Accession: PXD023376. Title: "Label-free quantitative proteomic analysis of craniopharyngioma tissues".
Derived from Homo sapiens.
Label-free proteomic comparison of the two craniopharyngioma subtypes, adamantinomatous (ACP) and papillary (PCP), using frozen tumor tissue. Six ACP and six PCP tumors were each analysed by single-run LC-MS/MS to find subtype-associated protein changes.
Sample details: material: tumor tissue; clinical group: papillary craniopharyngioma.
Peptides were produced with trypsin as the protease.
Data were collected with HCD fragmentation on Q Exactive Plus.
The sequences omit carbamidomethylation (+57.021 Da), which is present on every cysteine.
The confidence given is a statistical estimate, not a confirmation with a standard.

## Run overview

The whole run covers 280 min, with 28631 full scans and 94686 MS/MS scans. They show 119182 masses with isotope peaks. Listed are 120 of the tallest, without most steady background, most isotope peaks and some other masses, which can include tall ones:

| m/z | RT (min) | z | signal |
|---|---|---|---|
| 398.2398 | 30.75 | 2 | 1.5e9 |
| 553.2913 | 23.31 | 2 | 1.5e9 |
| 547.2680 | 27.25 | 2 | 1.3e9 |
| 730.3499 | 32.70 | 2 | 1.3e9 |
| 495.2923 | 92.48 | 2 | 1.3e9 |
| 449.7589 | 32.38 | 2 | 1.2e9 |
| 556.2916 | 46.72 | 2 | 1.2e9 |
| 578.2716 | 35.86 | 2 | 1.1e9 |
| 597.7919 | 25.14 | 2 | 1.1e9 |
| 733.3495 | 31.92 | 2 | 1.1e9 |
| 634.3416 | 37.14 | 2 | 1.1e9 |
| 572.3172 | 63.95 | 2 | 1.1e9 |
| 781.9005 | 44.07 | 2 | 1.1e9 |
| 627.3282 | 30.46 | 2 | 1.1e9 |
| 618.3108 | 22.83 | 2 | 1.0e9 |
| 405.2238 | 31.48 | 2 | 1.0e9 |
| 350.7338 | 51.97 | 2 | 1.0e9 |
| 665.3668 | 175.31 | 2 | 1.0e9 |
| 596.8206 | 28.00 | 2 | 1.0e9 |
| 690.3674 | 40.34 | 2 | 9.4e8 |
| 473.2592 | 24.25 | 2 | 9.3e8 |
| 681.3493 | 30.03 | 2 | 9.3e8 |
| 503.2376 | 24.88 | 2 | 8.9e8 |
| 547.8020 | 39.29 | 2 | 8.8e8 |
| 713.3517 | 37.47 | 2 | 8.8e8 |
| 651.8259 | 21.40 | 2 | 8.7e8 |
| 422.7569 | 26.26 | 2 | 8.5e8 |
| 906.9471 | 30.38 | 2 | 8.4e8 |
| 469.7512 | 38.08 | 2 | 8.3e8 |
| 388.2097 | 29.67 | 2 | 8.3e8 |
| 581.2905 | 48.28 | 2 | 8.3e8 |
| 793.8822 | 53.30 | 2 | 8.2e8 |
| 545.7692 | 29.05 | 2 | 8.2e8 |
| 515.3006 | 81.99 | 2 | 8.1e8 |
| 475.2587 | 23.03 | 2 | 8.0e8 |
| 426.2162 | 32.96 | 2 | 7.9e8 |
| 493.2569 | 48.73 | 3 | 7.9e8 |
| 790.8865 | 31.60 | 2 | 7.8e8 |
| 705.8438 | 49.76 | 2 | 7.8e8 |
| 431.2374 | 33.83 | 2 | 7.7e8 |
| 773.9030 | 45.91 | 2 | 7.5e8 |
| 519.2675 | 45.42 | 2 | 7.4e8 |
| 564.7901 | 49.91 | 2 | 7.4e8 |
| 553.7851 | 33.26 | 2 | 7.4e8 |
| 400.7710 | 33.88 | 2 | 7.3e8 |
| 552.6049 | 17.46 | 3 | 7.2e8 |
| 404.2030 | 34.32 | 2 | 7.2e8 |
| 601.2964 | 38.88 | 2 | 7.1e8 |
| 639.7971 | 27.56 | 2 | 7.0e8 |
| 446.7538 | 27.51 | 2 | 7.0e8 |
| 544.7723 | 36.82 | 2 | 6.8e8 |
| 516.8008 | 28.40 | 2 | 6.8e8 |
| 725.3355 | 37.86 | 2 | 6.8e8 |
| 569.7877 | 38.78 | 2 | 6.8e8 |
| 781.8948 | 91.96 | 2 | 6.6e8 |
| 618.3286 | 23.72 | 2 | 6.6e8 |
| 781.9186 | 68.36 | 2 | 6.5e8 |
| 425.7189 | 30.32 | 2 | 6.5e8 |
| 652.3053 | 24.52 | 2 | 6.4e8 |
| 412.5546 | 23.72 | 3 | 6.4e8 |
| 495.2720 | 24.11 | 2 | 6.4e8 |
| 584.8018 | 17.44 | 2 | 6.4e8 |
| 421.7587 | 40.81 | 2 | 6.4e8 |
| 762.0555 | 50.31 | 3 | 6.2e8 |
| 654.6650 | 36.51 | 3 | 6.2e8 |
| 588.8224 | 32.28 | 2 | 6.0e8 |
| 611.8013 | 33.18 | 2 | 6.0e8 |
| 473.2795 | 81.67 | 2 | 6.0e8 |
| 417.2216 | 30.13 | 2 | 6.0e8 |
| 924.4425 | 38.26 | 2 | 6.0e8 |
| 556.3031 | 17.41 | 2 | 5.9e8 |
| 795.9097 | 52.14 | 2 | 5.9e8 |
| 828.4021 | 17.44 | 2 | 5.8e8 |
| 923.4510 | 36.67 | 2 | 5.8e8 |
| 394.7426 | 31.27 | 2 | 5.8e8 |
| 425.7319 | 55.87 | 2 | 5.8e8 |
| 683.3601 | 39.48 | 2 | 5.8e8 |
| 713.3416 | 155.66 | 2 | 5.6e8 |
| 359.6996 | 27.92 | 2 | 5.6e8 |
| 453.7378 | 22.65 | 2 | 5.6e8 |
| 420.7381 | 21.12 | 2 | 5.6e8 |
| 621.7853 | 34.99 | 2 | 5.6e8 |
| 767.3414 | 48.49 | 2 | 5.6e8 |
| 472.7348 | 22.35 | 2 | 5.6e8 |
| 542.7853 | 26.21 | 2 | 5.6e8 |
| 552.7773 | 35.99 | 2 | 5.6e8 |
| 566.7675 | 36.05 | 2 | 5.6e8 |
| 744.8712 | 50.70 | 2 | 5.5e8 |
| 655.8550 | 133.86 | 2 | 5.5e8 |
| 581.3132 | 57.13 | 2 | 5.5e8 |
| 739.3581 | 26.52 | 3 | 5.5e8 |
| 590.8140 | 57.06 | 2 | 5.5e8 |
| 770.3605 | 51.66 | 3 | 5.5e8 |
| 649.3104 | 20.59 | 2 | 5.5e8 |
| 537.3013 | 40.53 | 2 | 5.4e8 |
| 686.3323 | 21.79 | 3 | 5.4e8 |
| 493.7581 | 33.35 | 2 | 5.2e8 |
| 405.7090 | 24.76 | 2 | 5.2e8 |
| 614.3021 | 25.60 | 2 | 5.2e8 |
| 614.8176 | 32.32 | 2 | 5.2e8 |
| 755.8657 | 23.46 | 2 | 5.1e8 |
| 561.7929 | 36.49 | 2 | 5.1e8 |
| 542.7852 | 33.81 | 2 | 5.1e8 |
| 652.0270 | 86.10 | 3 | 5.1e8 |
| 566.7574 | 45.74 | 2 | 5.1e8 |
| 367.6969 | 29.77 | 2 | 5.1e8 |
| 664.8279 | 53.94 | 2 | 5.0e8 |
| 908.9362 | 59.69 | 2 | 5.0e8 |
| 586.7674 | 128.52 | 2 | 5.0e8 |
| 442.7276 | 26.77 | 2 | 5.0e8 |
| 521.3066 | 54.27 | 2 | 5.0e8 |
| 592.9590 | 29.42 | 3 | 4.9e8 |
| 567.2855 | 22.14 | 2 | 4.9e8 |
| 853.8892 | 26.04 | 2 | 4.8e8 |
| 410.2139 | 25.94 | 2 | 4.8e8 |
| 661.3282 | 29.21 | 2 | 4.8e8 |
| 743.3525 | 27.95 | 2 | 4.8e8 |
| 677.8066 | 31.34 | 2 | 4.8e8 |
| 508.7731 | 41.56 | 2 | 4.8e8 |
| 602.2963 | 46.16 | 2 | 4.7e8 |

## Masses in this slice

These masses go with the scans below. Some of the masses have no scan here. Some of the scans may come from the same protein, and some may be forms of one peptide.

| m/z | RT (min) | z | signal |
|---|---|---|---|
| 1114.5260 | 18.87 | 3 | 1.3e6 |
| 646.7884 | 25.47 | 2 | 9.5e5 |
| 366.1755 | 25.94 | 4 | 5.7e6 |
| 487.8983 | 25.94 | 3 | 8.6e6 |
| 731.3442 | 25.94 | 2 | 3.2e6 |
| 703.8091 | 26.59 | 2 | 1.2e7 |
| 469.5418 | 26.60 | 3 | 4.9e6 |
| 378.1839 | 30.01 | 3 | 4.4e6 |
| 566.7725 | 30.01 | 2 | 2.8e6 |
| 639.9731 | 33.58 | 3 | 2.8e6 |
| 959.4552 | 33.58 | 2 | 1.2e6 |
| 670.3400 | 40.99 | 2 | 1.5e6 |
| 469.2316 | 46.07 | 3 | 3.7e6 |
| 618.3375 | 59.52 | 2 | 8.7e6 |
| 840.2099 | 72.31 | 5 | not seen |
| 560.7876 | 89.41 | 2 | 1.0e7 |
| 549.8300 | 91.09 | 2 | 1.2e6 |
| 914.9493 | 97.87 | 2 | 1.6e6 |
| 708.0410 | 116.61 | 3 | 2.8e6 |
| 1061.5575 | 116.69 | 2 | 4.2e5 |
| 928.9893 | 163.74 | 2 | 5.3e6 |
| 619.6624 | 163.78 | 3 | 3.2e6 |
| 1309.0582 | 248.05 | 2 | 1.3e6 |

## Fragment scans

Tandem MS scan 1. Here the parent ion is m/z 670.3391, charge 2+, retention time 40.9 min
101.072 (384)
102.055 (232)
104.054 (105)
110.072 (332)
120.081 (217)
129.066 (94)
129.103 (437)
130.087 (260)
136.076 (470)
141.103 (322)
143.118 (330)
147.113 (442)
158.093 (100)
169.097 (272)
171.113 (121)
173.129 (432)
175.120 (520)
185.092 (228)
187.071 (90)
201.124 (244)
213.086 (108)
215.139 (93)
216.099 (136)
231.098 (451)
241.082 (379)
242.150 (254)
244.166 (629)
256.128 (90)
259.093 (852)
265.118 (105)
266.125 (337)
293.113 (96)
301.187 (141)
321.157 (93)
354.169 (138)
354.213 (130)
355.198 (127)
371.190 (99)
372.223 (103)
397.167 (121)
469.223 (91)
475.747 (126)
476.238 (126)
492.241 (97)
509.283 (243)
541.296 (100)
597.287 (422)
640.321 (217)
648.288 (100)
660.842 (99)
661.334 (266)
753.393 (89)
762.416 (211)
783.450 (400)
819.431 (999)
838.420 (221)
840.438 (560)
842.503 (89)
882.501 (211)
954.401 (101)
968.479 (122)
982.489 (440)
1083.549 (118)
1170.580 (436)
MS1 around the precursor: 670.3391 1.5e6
Peak assignments:
101.072 imm Q
102.055 a1
104.054 imm M
110.072 imm H
129.103 y1-H2O
130.087 y1-NH3
147.113 y1
231.098 a2
241.082 b2-H2O
244.166 y2
259.093 b2
354.169 b3-H2O
354.213 y3-H2O
355.198 y3-NH3
371.190 internal ELQ
372.223 y3
397.167 internal MHQ
469.223 internal SLMH
475.747 y8-H2O++
476.238 y8-NH3++
509.283 y4
541.296 y9++
597.287 b10++
640.321 y5
661.334 prec-H2O++
840.438 y7
Best candidate: EELQSLMHQPK - 0.99
Source protein: Pre-B-cell leukemia transcription factor-interacting protein 1 (PBXIP1, Q96AQ6)
Looks chimeric with: APSTYGGGLSVSSR, charge 2, m/z 669.84; its peaks: b2 169.097, y1 175.120, b3 256.128, y9 819.431, y10 982.489, y11 1083.549, y12 1170.580

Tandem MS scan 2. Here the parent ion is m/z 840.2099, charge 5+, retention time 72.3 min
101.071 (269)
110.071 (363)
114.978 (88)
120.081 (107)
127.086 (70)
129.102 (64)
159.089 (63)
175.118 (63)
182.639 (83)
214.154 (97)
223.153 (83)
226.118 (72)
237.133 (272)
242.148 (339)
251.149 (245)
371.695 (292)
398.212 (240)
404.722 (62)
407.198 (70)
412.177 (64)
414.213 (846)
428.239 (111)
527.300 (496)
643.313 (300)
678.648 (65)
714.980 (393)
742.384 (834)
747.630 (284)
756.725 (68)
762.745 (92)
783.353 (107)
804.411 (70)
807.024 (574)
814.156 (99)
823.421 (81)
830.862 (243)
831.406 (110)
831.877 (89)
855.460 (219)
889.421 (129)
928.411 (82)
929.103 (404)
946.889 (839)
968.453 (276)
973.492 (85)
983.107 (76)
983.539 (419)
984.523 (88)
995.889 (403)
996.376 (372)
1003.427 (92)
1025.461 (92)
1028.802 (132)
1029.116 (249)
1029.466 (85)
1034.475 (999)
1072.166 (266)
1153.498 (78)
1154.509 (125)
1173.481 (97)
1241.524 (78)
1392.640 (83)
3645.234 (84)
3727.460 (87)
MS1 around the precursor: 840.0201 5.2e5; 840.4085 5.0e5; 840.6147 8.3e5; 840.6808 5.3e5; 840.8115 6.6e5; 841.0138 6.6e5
Peak assignments:
101.071 imm Q
110.071 imm H
129.102 y1-H2O
371.695 b6++
398.212 y3
428.239 b7++
643.313 b5
742.384 b6
855.460 b7
983.107 y25+++
983.539 b8
1034.475 y27+++
1072.166 y28+++
1173.481 y10
1392.640 y24++
Best candidate: HYQTLVIQLPGYPQHQTVTTTEITHHGTCQDVN[+0.9840]HNK - 0.70 / HYQTLVIQLPGYPQHQTVTTTEITHHGTCQ[+0.9840]DVNHNK - 0.10 / none of these - 0.20
Source protein: Desmoplakin (DSP, P15924), if the peptide is right

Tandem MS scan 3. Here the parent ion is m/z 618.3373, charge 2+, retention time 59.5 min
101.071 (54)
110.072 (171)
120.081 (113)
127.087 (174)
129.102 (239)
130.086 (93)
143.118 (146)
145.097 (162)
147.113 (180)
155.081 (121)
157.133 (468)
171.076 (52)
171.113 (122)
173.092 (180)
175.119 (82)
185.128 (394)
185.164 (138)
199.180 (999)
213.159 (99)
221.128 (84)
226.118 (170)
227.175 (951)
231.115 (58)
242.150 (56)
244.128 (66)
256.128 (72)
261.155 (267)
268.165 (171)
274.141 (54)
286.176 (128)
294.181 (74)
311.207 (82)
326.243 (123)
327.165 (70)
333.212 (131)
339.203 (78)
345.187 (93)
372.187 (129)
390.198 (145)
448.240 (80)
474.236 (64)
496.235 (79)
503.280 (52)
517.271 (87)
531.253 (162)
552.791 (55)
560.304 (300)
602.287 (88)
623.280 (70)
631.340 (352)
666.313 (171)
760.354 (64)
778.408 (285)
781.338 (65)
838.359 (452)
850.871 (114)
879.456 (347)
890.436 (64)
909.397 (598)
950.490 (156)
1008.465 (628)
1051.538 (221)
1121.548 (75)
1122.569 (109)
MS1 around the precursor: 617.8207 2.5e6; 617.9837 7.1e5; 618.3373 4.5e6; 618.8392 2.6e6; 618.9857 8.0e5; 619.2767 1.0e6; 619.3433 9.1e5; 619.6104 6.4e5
Peak assignments:
120.081 imm F
129.102 y1-H2O
130.086 y1-NH3
147.113 y1
157.133 a2
185.128 b2
242.150 internal AGI
244.128 y2-NH3
256.128 internal TAT-H2O
261.155 y2
268.165 b3-H2O
274.141 internal TAT
286.176 b3
339.203 b4-H2O
372.187 y3-H2O
390.198 y3
503.280 y4
517.271 y10-H2O++
552.791 y11-H2O++
560.304 y5
631.340 y6
778.408 y7
879.456 y8
950.490 y9
1051.538 y10
1122.569 y11
Best candidate: LATATFAGIENK - 0.99
Source protein: Electrogenic aspartate/glutamate antiporter SLC25A12, mitochondrial (SLC25A12, O75746)
Looks chimeric with: ILVAGDSMDSVK, charge 2, m/z 617.82; its peaks: b2 227.175, b3 326.243, y3 333.212, y4 448.240, y6 666.313, y7 781.338, y8 838.359, y9 909.397, y10 1008.465, y11 1121.548

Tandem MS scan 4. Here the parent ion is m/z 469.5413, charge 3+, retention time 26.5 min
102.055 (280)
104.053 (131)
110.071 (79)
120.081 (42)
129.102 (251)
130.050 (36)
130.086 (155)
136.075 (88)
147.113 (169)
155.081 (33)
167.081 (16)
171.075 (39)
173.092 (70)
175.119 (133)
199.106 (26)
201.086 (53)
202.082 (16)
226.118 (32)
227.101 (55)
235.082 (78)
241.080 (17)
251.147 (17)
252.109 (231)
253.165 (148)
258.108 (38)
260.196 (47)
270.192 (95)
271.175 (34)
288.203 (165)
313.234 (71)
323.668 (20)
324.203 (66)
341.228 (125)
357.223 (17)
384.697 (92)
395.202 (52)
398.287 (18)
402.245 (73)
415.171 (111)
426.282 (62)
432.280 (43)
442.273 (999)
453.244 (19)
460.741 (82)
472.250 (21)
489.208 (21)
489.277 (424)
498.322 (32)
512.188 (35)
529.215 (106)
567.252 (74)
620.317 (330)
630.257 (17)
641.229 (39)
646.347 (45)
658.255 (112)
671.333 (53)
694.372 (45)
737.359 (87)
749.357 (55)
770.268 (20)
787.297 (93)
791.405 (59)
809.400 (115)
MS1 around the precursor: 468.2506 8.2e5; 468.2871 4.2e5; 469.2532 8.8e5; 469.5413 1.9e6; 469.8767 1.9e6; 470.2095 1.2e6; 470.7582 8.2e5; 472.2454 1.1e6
Peak assignments:
102.055 imm E
104.053 imm M
110.071 imm H
136.075 imm Y
175.119 y1
235.082 b2-NH3
252.109 b2
270.192 y2-H2O
271.175 y2-NH3
288.203 y2
402.245 y3
415.171 b3
472.250 y4-NH3
489.277 y4
512.188 b4-NH3
529.215 b4
620.317 y5
630.257 a5
641.229 b5-NH3
658.255 b5
749.357 y6
770.268 b6-NH3
787.297 b6
Best candidate: NHYNEEMSNLR - 0.99
Source protein: Desmoplakin (DSP, P15924)

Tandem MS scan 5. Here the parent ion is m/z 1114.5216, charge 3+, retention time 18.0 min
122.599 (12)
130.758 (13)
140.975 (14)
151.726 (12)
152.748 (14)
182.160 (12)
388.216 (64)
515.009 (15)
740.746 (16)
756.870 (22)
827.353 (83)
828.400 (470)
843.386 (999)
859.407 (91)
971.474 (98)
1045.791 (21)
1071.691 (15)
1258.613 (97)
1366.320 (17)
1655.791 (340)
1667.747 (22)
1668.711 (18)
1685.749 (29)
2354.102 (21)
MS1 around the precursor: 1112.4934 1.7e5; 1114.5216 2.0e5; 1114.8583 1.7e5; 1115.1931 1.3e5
Peak assignments: none made
Best candidate: no reliable match

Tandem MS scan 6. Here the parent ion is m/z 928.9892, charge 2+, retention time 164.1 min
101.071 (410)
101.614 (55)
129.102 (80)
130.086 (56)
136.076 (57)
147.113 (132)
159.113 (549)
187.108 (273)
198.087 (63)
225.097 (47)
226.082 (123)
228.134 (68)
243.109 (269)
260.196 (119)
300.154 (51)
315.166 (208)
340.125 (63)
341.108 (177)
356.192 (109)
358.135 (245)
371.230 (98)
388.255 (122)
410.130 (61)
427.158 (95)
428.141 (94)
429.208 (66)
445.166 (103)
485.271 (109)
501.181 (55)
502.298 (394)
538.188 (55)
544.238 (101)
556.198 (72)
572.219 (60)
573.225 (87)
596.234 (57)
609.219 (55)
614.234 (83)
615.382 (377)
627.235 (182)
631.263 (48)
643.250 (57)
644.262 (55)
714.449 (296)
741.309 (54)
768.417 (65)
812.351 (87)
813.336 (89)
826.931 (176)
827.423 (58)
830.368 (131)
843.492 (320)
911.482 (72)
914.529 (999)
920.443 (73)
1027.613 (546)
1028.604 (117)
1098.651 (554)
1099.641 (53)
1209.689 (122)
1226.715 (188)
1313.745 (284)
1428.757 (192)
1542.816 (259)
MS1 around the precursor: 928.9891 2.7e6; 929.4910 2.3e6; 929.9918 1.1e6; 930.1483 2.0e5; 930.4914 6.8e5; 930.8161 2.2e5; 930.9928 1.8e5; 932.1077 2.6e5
Peak assignments:
101.071 imm Q
129.102 y1-H2O
130.086 y1-NH3
147.113 y1
159.113 a2
187.108 b2
228.134 internal VQ
243.109 internal QN
260.196 y2
300.154 internal AEV
315.166 b3
356.192 internal LNQ
358.135 internal QND
371.230 y3-NH3
388.255 y3
429.208 b4
445.166 internal QNDS
485.271 y4-NH3
502.298 y4
544.238 b5
614.234 b6-NH3
615.382 y5
631.263 b6
714.449 y6
741.309 b7-H2O
812.351 b8-H2O
813.336 b8-NH3
826.931 y15-H2O++
827.423 y15-NH3++
830.368 b8
843.492 y7
914.529 y8
1027.613 y9
1098.651 y10
1209.689 y11-NH3
1226.715 y11
1313.745 y12
1428.757 y13
1542.816 y14
Best candidate: SVQNDSQAIAEVLNQLK - 0.99
Source protein: Desmoplakin (DSP, P15924)

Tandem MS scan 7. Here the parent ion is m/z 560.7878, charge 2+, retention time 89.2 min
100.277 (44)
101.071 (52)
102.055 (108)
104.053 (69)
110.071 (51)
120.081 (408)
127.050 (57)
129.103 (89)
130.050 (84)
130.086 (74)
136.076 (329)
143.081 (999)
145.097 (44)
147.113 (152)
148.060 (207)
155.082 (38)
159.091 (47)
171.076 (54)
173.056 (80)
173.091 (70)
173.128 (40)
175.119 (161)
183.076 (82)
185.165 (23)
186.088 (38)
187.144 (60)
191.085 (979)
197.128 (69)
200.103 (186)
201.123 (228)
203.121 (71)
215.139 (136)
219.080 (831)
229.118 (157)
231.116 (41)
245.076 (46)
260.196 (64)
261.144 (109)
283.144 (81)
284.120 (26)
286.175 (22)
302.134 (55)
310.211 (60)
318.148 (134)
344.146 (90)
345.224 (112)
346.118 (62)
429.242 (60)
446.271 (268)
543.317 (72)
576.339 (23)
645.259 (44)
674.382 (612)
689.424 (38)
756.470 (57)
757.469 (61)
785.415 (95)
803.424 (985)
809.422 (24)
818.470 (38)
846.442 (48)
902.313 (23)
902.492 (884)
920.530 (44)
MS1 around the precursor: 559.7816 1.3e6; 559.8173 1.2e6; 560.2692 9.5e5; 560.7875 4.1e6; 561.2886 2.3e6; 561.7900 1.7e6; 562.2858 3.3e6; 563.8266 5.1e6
Peak assignments:
102.055 imm E
104.053 imm M
175.119 y1
187.144 internal IT-CO
191.085 a2
197.128 internal IT-H2O
201.123 internal VE-CO
203.121 internal MV-CO
215.139 internal IT
219.080 b2
229.118 internal VE
231.116 internal MV
245.076 internal ED
318.148 b3
344.146 internal VED
345.224 y3
429.242 y4-NH3
446.271 y4
674.382 y6
785.415 y7-H2O
803.424 y7
902.492 y8
Best candidate: SMVEDITGLR - 0.99
Source protein: Desmoplakin (DSP, P15924)

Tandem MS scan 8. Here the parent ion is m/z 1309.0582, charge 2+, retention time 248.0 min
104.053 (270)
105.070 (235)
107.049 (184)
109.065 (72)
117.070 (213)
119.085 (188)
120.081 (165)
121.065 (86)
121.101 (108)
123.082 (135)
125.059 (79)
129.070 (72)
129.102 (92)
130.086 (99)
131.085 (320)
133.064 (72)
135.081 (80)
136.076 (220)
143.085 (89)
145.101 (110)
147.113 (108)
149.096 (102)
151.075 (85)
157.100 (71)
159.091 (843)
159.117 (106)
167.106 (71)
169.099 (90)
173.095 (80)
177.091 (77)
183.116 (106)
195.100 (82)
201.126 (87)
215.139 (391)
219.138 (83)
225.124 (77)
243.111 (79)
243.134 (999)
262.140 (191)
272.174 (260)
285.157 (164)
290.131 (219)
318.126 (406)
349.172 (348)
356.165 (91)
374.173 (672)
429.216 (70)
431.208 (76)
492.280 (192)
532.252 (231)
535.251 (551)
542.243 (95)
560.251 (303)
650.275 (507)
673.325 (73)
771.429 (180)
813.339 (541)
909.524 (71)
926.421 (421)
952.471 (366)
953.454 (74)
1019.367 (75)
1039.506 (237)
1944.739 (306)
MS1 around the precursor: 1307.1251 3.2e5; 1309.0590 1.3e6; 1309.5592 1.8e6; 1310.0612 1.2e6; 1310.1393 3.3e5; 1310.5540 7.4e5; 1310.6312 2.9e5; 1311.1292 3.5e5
Peak assignments:
104.053 imm M
129.102 y1-H2O
130.086 y1-NH3
136.076 imm Y
147.113 y1
159.091 imm W
215.139 a2
225.124 b2-H2O
243.134 b2
262.140 y2
290.131 internal MW-CO
318.126 internal MW
349.172 y3
356.165 b3-H2O
374.173 b3
431.208 internal IMW
535.251 y4
542.243 b4-H2O
560.251 b4
650.275 y5
813.339 y6
926.421 y7
1039.506 y8
Best candidate: EIMWINDCEEEELLYDWSDK - 0.99
Source protein: Desmoplakin (DSP, P15924)

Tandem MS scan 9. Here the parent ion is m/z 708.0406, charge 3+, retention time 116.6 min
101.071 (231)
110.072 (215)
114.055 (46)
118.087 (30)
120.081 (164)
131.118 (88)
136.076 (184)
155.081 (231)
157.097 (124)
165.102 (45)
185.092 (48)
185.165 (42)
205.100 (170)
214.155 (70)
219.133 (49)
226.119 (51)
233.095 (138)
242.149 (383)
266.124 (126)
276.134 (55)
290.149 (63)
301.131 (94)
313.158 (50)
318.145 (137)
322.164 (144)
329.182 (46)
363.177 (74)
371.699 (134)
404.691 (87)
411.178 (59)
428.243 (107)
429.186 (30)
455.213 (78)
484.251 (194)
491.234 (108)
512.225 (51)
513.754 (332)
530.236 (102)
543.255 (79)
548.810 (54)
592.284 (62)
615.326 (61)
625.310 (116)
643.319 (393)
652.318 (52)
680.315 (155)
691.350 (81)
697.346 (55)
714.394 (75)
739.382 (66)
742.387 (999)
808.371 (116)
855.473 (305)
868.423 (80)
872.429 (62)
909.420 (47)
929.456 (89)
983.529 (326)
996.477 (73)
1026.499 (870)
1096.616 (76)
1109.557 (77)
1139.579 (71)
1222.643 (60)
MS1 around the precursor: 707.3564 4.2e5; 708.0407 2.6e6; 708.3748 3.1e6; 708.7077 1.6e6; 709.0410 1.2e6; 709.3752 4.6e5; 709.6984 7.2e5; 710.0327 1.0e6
Peak assignments:
101.071 imm Q
110.072 imm H
118.087 y1
136.076 imm Y
155.081 internal PG
214.155 internal IQ-CO
219.133 y2
226.119 internal PQ
242.149 internal IQ
266.124 internal QH
301.131 b2
313.158 b5-H2O++
318.145 internal PGY
322.164 b5++
329.182 y3-H2O
363.177 internal PQH
371.699 b6++
411.178 b3-H2O
428.243 b7++
429.186 b3
484.251 y4
491.234 internal PQHQ
512.225 b4-H2O
513.754 y9++
530.236 b4
543.255 internal PGYPQ
548.810 b9++
592.284 internal PQHQT
615.326 a5
625.310 b5-H2O
643.319 b5
680.315 internal PGYPQH
691.350 y6-H2O
714.394 a6
742.387 b6
855.473 b7
872.429 y7
929.456 y8
983.529 b8
1026.499 y9
1096.616 b9
1139.579 y10
Best candidate: HYQTLVIQLPGYPQHQTV - 0.99
Source protein: Desmoplakin (DSP, P15924)

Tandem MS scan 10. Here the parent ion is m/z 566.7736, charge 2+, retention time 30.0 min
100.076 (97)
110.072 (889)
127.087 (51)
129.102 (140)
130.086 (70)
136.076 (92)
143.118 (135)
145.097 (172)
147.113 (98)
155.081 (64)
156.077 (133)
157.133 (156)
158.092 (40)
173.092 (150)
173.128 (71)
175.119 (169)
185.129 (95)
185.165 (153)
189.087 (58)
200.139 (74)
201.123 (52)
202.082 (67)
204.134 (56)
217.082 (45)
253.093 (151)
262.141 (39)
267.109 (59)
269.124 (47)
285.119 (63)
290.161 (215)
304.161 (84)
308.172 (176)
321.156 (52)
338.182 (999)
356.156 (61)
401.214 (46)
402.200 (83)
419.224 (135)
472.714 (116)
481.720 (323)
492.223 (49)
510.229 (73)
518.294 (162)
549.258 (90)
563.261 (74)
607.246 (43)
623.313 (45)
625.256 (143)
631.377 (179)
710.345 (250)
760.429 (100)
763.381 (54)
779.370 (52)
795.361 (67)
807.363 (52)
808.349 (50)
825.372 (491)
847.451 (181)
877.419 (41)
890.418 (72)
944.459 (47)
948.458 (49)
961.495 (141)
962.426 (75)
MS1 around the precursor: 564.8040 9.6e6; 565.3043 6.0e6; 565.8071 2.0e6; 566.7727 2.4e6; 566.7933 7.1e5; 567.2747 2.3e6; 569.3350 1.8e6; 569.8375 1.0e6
Peak assignments:
110.072 imm H
136.076 imm Y
143.118 a2
158.092 y1-NH3
173.128 internal SI-CO
175.119 y1
201.123 internal SI
253.093 internal HN[+0.9840]
290.161 b3-H2O
308.172 b3
321.156 y2-NH3
338.182 y2
472.714 y8-H2O++
481.720 y8++
492.223 b5-H2O
510.229 b5
623.313 b6
710.345 y6
795.361 b8
807.363 y7-H2O
808.349 y7-NH3
825.372 y7
962.426 y8
Best candidate: GIHN[+0.9840]SIGDYR - 0.99
Source protein: Desmoplakin (DSP, P15924)

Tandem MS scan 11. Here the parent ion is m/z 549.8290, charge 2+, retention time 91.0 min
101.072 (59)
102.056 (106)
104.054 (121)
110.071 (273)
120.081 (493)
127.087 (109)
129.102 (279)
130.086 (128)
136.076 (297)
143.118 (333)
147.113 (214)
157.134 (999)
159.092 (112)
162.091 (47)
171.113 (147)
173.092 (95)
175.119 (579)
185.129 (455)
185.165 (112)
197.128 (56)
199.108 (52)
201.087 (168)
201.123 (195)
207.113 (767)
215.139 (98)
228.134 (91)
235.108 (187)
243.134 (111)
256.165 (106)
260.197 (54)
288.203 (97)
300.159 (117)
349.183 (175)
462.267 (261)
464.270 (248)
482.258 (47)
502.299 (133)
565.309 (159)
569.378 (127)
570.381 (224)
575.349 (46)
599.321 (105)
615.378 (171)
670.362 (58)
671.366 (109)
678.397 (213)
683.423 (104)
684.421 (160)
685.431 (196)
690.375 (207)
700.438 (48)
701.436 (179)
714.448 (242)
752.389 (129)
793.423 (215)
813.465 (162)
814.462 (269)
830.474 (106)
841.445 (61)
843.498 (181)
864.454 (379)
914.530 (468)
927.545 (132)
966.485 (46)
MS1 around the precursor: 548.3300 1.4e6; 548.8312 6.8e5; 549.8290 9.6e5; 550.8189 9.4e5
Compared with scan 6, the neutral mass is about 758.32 Da lighter. Recurring here: scan 6's y1, y2, y4, y5, y6, y7 and y8.
Peak assignments:
101.072 imm Q
102.056 imm E
129.102 y1-H2O
130.086 y1-NH3
147.113 y1
157.134 a2
185.129 b2
256.165 b3
260.197 y2
502.299 y4
615.378 y5
714.448 y6
843.498 y7
914.530 y8
Best candidate: AIAEVLNQLK - 0.99
Source protein: Desmoplakin (DSP, P15924)

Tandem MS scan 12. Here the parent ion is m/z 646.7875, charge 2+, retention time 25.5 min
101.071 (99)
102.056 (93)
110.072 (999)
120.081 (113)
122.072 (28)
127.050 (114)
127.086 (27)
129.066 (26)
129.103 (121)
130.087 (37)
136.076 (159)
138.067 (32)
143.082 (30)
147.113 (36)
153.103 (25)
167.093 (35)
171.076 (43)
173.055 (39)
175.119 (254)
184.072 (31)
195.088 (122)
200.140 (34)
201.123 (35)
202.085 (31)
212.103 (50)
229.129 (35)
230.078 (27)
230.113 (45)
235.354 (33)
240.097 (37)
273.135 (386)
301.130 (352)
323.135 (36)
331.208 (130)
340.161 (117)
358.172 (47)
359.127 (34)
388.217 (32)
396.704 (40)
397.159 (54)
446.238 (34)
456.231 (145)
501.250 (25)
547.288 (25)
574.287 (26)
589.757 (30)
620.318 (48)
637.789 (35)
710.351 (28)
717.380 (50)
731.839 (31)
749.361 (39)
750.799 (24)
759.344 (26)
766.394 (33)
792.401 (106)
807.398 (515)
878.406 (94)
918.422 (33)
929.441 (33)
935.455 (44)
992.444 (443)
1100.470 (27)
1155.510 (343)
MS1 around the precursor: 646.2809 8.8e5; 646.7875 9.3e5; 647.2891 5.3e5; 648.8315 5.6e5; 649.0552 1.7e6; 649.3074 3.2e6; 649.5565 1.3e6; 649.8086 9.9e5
Relative to scan 4, the neutral mass is about 114.04 Da lighter. Recurring here: that scan's y1, y5 and y6. Shifted by that mass: that scan's b3 to 301.130 (b2 here).
Peak assignments:
102.056 imm E
110.072 imm H
136.076 imm Y
175.119 y1
273.135 a2
301.130 b2
397.159 b3-H2O
620.318 y5
637.789 prec-H2O++
749.361 y6
878.406 y7
992.444 y8
1155.510 y9
Best candidate: HYNEEMSNLR - 0.99
Source protein: Desmoplakin (DSP, P15924)

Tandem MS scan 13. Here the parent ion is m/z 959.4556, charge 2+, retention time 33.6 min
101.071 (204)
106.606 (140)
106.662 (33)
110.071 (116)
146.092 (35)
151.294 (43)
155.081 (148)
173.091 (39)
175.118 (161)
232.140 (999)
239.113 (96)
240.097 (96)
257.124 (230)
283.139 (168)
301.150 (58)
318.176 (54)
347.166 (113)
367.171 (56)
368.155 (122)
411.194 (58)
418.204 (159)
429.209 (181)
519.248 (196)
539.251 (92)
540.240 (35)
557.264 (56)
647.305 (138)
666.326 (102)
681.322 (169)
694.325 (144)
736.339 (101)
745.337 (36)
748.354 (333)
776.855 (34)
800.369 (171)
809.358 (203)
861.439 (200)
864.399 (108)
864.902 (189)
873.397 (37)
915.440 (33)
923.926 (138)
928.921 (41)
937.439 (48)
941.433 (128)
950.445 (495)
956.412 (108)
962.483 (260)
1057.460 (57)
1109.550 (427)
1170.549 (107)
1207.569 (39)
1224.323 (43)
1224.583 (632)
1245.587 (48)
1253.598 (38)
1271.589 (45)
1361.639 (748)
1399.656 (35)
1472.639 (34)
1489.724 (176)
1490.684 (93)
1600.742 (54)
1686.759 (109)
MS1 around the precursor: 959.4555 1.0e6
Peak assignments:
101.071 imm Q
110.071 imm H
155.081 b2-H2O
173.091 b2
175.118 y1
232.140 y2
257.124 internal QQ
283.139 b3-H2O
301.150 b3
347.166 y3
411.194 b4-H2O
418.204 y4
429.209 b4
519.248 y5
539.251 b5-H2O
540.240 b5-NH3
557.264 b5
647.305 y6
666.326 a6
681.322 y12++
694.325 b6
736.339 y13-H2O++
748.354 y7
800.369 y14-H2O++
809.358 b7
861.439 y8
864.399 y15-H2O++
864.902 y15-NH3++
873.397 y15++
923.926 y16++
950.445 prec-H2O++
956.412 b8
962.483 y9
1057.460 b9
1109.550 y10
1170.549 b10
1207.569 y11-NH3
1224.583 y11
1253.598 b11-H2O
1271.589 b11
1361.639 y12
1399.656 b12
1600.742 y14-NH3
1686.759 b15
Best candidate: ATQQQHDFTLTQTADGR - 0.99
Source protein: DNA-dependent protein kinase catalytic subunit (PRKDC, P78527)

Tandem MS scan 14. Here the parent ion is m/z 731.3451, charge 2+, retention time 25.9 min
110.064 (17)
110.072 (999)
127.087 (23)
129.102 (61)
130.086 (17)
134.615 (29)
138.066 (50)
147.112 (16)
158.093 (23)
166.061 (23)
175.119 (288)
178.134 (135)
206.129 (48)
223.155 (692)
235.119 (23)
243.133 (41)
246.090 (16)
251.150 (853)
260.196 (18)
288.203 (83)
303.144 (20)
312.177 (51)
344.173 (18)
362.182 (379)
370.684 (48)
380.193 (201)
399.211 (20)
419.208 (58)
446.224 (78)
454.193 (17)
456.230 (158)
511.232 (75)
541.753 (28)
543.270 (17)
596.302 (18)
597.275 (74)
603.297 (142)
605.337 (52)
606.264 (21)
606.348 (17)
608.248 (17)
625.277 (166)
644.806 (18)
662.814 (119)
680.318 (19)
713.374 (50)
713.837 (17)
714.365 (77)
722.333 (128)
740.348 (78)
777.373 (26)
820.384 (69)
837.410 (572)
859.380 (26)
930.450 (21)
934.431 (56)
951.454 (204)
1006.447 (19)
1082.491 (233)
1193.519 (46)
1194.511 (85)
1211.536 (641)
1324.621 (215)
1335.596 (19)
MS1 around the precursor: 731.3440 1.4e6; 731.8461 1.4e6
Peak assignments:
110.072 imm H
158.093 y1-NH3
175.119 y1
223.155 a2
235.119 internal PH
243.133 internal LE
246.090 internal MN
251.150 b2
312.177 y2
362.182 b3-H2O
370.684 y6++
380.193 b3
399.211 y3
419.208 y7++
456.230 y4
511.232 b4
541.753 y9++
597.275 y10-H2O++
603.297 y5
606.264 y10++
608.248 b5-NH3
625.277 b5
662.814 y11++
722.333 b6
740.348 y6
820.384 y7-NH3
837.410 y7
859.380 b7
934.431 y8-NH3
951.454 y8
1006.447 b8
1082.491 y9
1193.519 y10-H2O
1194.511 y10-NH3
1211.536 y10
1324.621 y11
Best candidate: HLEMNPHFGSHR - 0.99
Source protein: ATP-dependent RNA helicase A (DHX9, Q08211)

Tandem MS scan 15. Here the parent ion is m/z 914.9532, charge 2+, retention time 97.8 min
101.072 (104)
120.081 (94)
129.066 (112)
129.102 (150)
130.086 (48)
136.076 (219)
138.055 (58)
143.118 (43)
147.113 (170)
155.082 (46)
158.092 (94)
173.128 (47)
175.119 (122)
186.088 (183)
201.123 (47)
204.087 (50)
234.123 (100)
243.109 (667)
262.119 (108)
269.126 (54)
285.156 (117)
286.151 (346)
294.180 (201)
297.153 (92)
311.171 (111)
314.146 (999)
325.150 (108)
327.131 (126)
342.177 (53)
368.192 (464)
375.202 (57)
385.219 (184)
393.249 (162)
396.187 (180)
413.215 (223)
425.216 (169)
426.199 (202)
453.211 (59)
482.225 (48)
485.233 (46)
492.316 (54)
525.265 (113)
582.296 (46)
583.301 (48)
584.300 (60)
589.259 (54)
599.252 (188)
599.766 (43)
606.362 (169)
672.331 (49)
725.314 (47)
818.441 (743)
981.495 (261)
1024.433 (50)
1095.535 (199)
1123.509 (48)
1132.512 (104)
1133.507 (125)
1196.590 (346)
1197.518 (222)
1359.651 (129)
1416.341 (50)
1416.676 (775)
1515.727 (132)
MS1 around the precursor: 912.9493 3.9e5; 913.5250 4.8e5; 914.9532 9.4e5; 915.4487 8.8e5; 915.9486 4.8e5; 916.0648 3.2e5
Peak assignments:
101.072 a2
120.081 imm F
129.066 b2
129.102 y1-H2O
130.086 y1-NH3
136.076 imm Y
147.113 y1
158.092 internal AN-CO
186.088 internal AN
243.109 b3
285.156 internal NAV
286.151 a4
294.180 y2
314.146 b4
327.131 internal PDN
342.177 internal NAVG
385.219 a5
393.249 y3
396.187 b5-NH3
413.215 b5
426.199 internal PDNV
453.211 b6-NH3
492.316 y4
525.265 internal PDNVV
606.362 y5
672.331 internal PDNVVF
818.441 y7
981.495 y8
1095.535 y9
1196.590 y10
1359.651 y11
1416.676 y12
1515.727 y13
Best candidate: GANAVGYTNYPDNVVFK - 0.90
Source protein: Pyruvate carboxylase, mitochondrial (PC, P11498)

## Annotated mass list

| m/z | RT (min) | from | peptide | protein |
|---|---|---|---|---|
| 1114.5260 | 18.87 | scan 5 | not assigned | - |
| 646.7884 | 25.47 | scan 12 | HYNEEMSNLR | DSP |
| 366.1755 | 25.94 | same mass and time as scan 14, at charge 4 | HLEMNPHFGSHR | DHX9 |
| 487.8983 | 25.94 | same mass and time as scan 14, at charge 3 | HLEMNPHFGSHR | DHX9 |
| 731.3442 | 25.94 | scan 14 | HLEMNPHFGSHR | DHX9 |
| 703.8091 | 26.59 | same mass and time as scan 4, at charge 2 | NHYNEEMSNLR | DSP |
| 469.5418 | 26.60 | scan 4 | NHYNEEMSNLR | DSP |
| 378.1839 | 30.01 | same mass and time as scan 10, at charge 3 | GIHN[+0.9840]SIGDYR | DSP |
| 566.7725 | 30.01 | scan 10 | GIHN[+0.9840]SIGDYR | DSP |
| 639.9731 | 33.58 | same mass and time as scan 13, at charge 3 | ATQQQHDFTLTQTADGR | PRKDC |
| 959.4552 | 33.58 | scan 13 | ATQQQHDFTLTQTADGR | PRKDC |
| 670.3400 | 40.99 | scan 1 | EELQSLMHQPK | PBXIP1 |
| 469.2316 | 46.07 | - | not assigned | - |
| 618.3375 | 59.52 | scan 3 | LATATFAGIENK | SLC25A12 |
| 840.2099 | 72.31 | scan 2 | HYQTLVIQLPGYPQHQTVTTTEITHHGTCQDVN[+0.9840]HNK (uncertain) | DSP, if the peptide is right |
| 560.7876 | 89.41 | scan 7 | SMVEDITGLR | DSP |
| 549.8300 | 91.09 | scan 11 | AIAEVLNQLK | DSP |
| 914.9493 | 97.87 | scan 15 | GANAVGYTNYPDNVVFK | PC |
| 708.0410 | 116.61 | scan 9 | HYQTLVIQLPGYPQHQTV | DSP |
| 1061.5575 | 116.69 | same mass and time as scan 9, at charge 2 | HYQTLVIQLPGYPQHQTV | DSP |
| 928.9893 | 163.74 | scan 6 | SVQNDSQAIAEVLNQLK | DSP |
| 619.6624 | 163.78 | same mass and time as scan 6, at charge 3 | SVQNDSQAIAEVLNQLK | DSP |
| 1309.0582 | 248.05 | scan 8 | EIMWINDCEEEELLYDWSDK | DSP |

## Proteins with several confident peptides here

- Scans 4, 6, 7, 8, 9, 10, 11 and 12: 8 peptides of Desmoplakin (DSP, P15924). These scans cover residues 223-232, 282-301, 618-635, 711-727, 1197-1207 and 2792-2801 of its 2871 residues. Scan 2 may belong here too.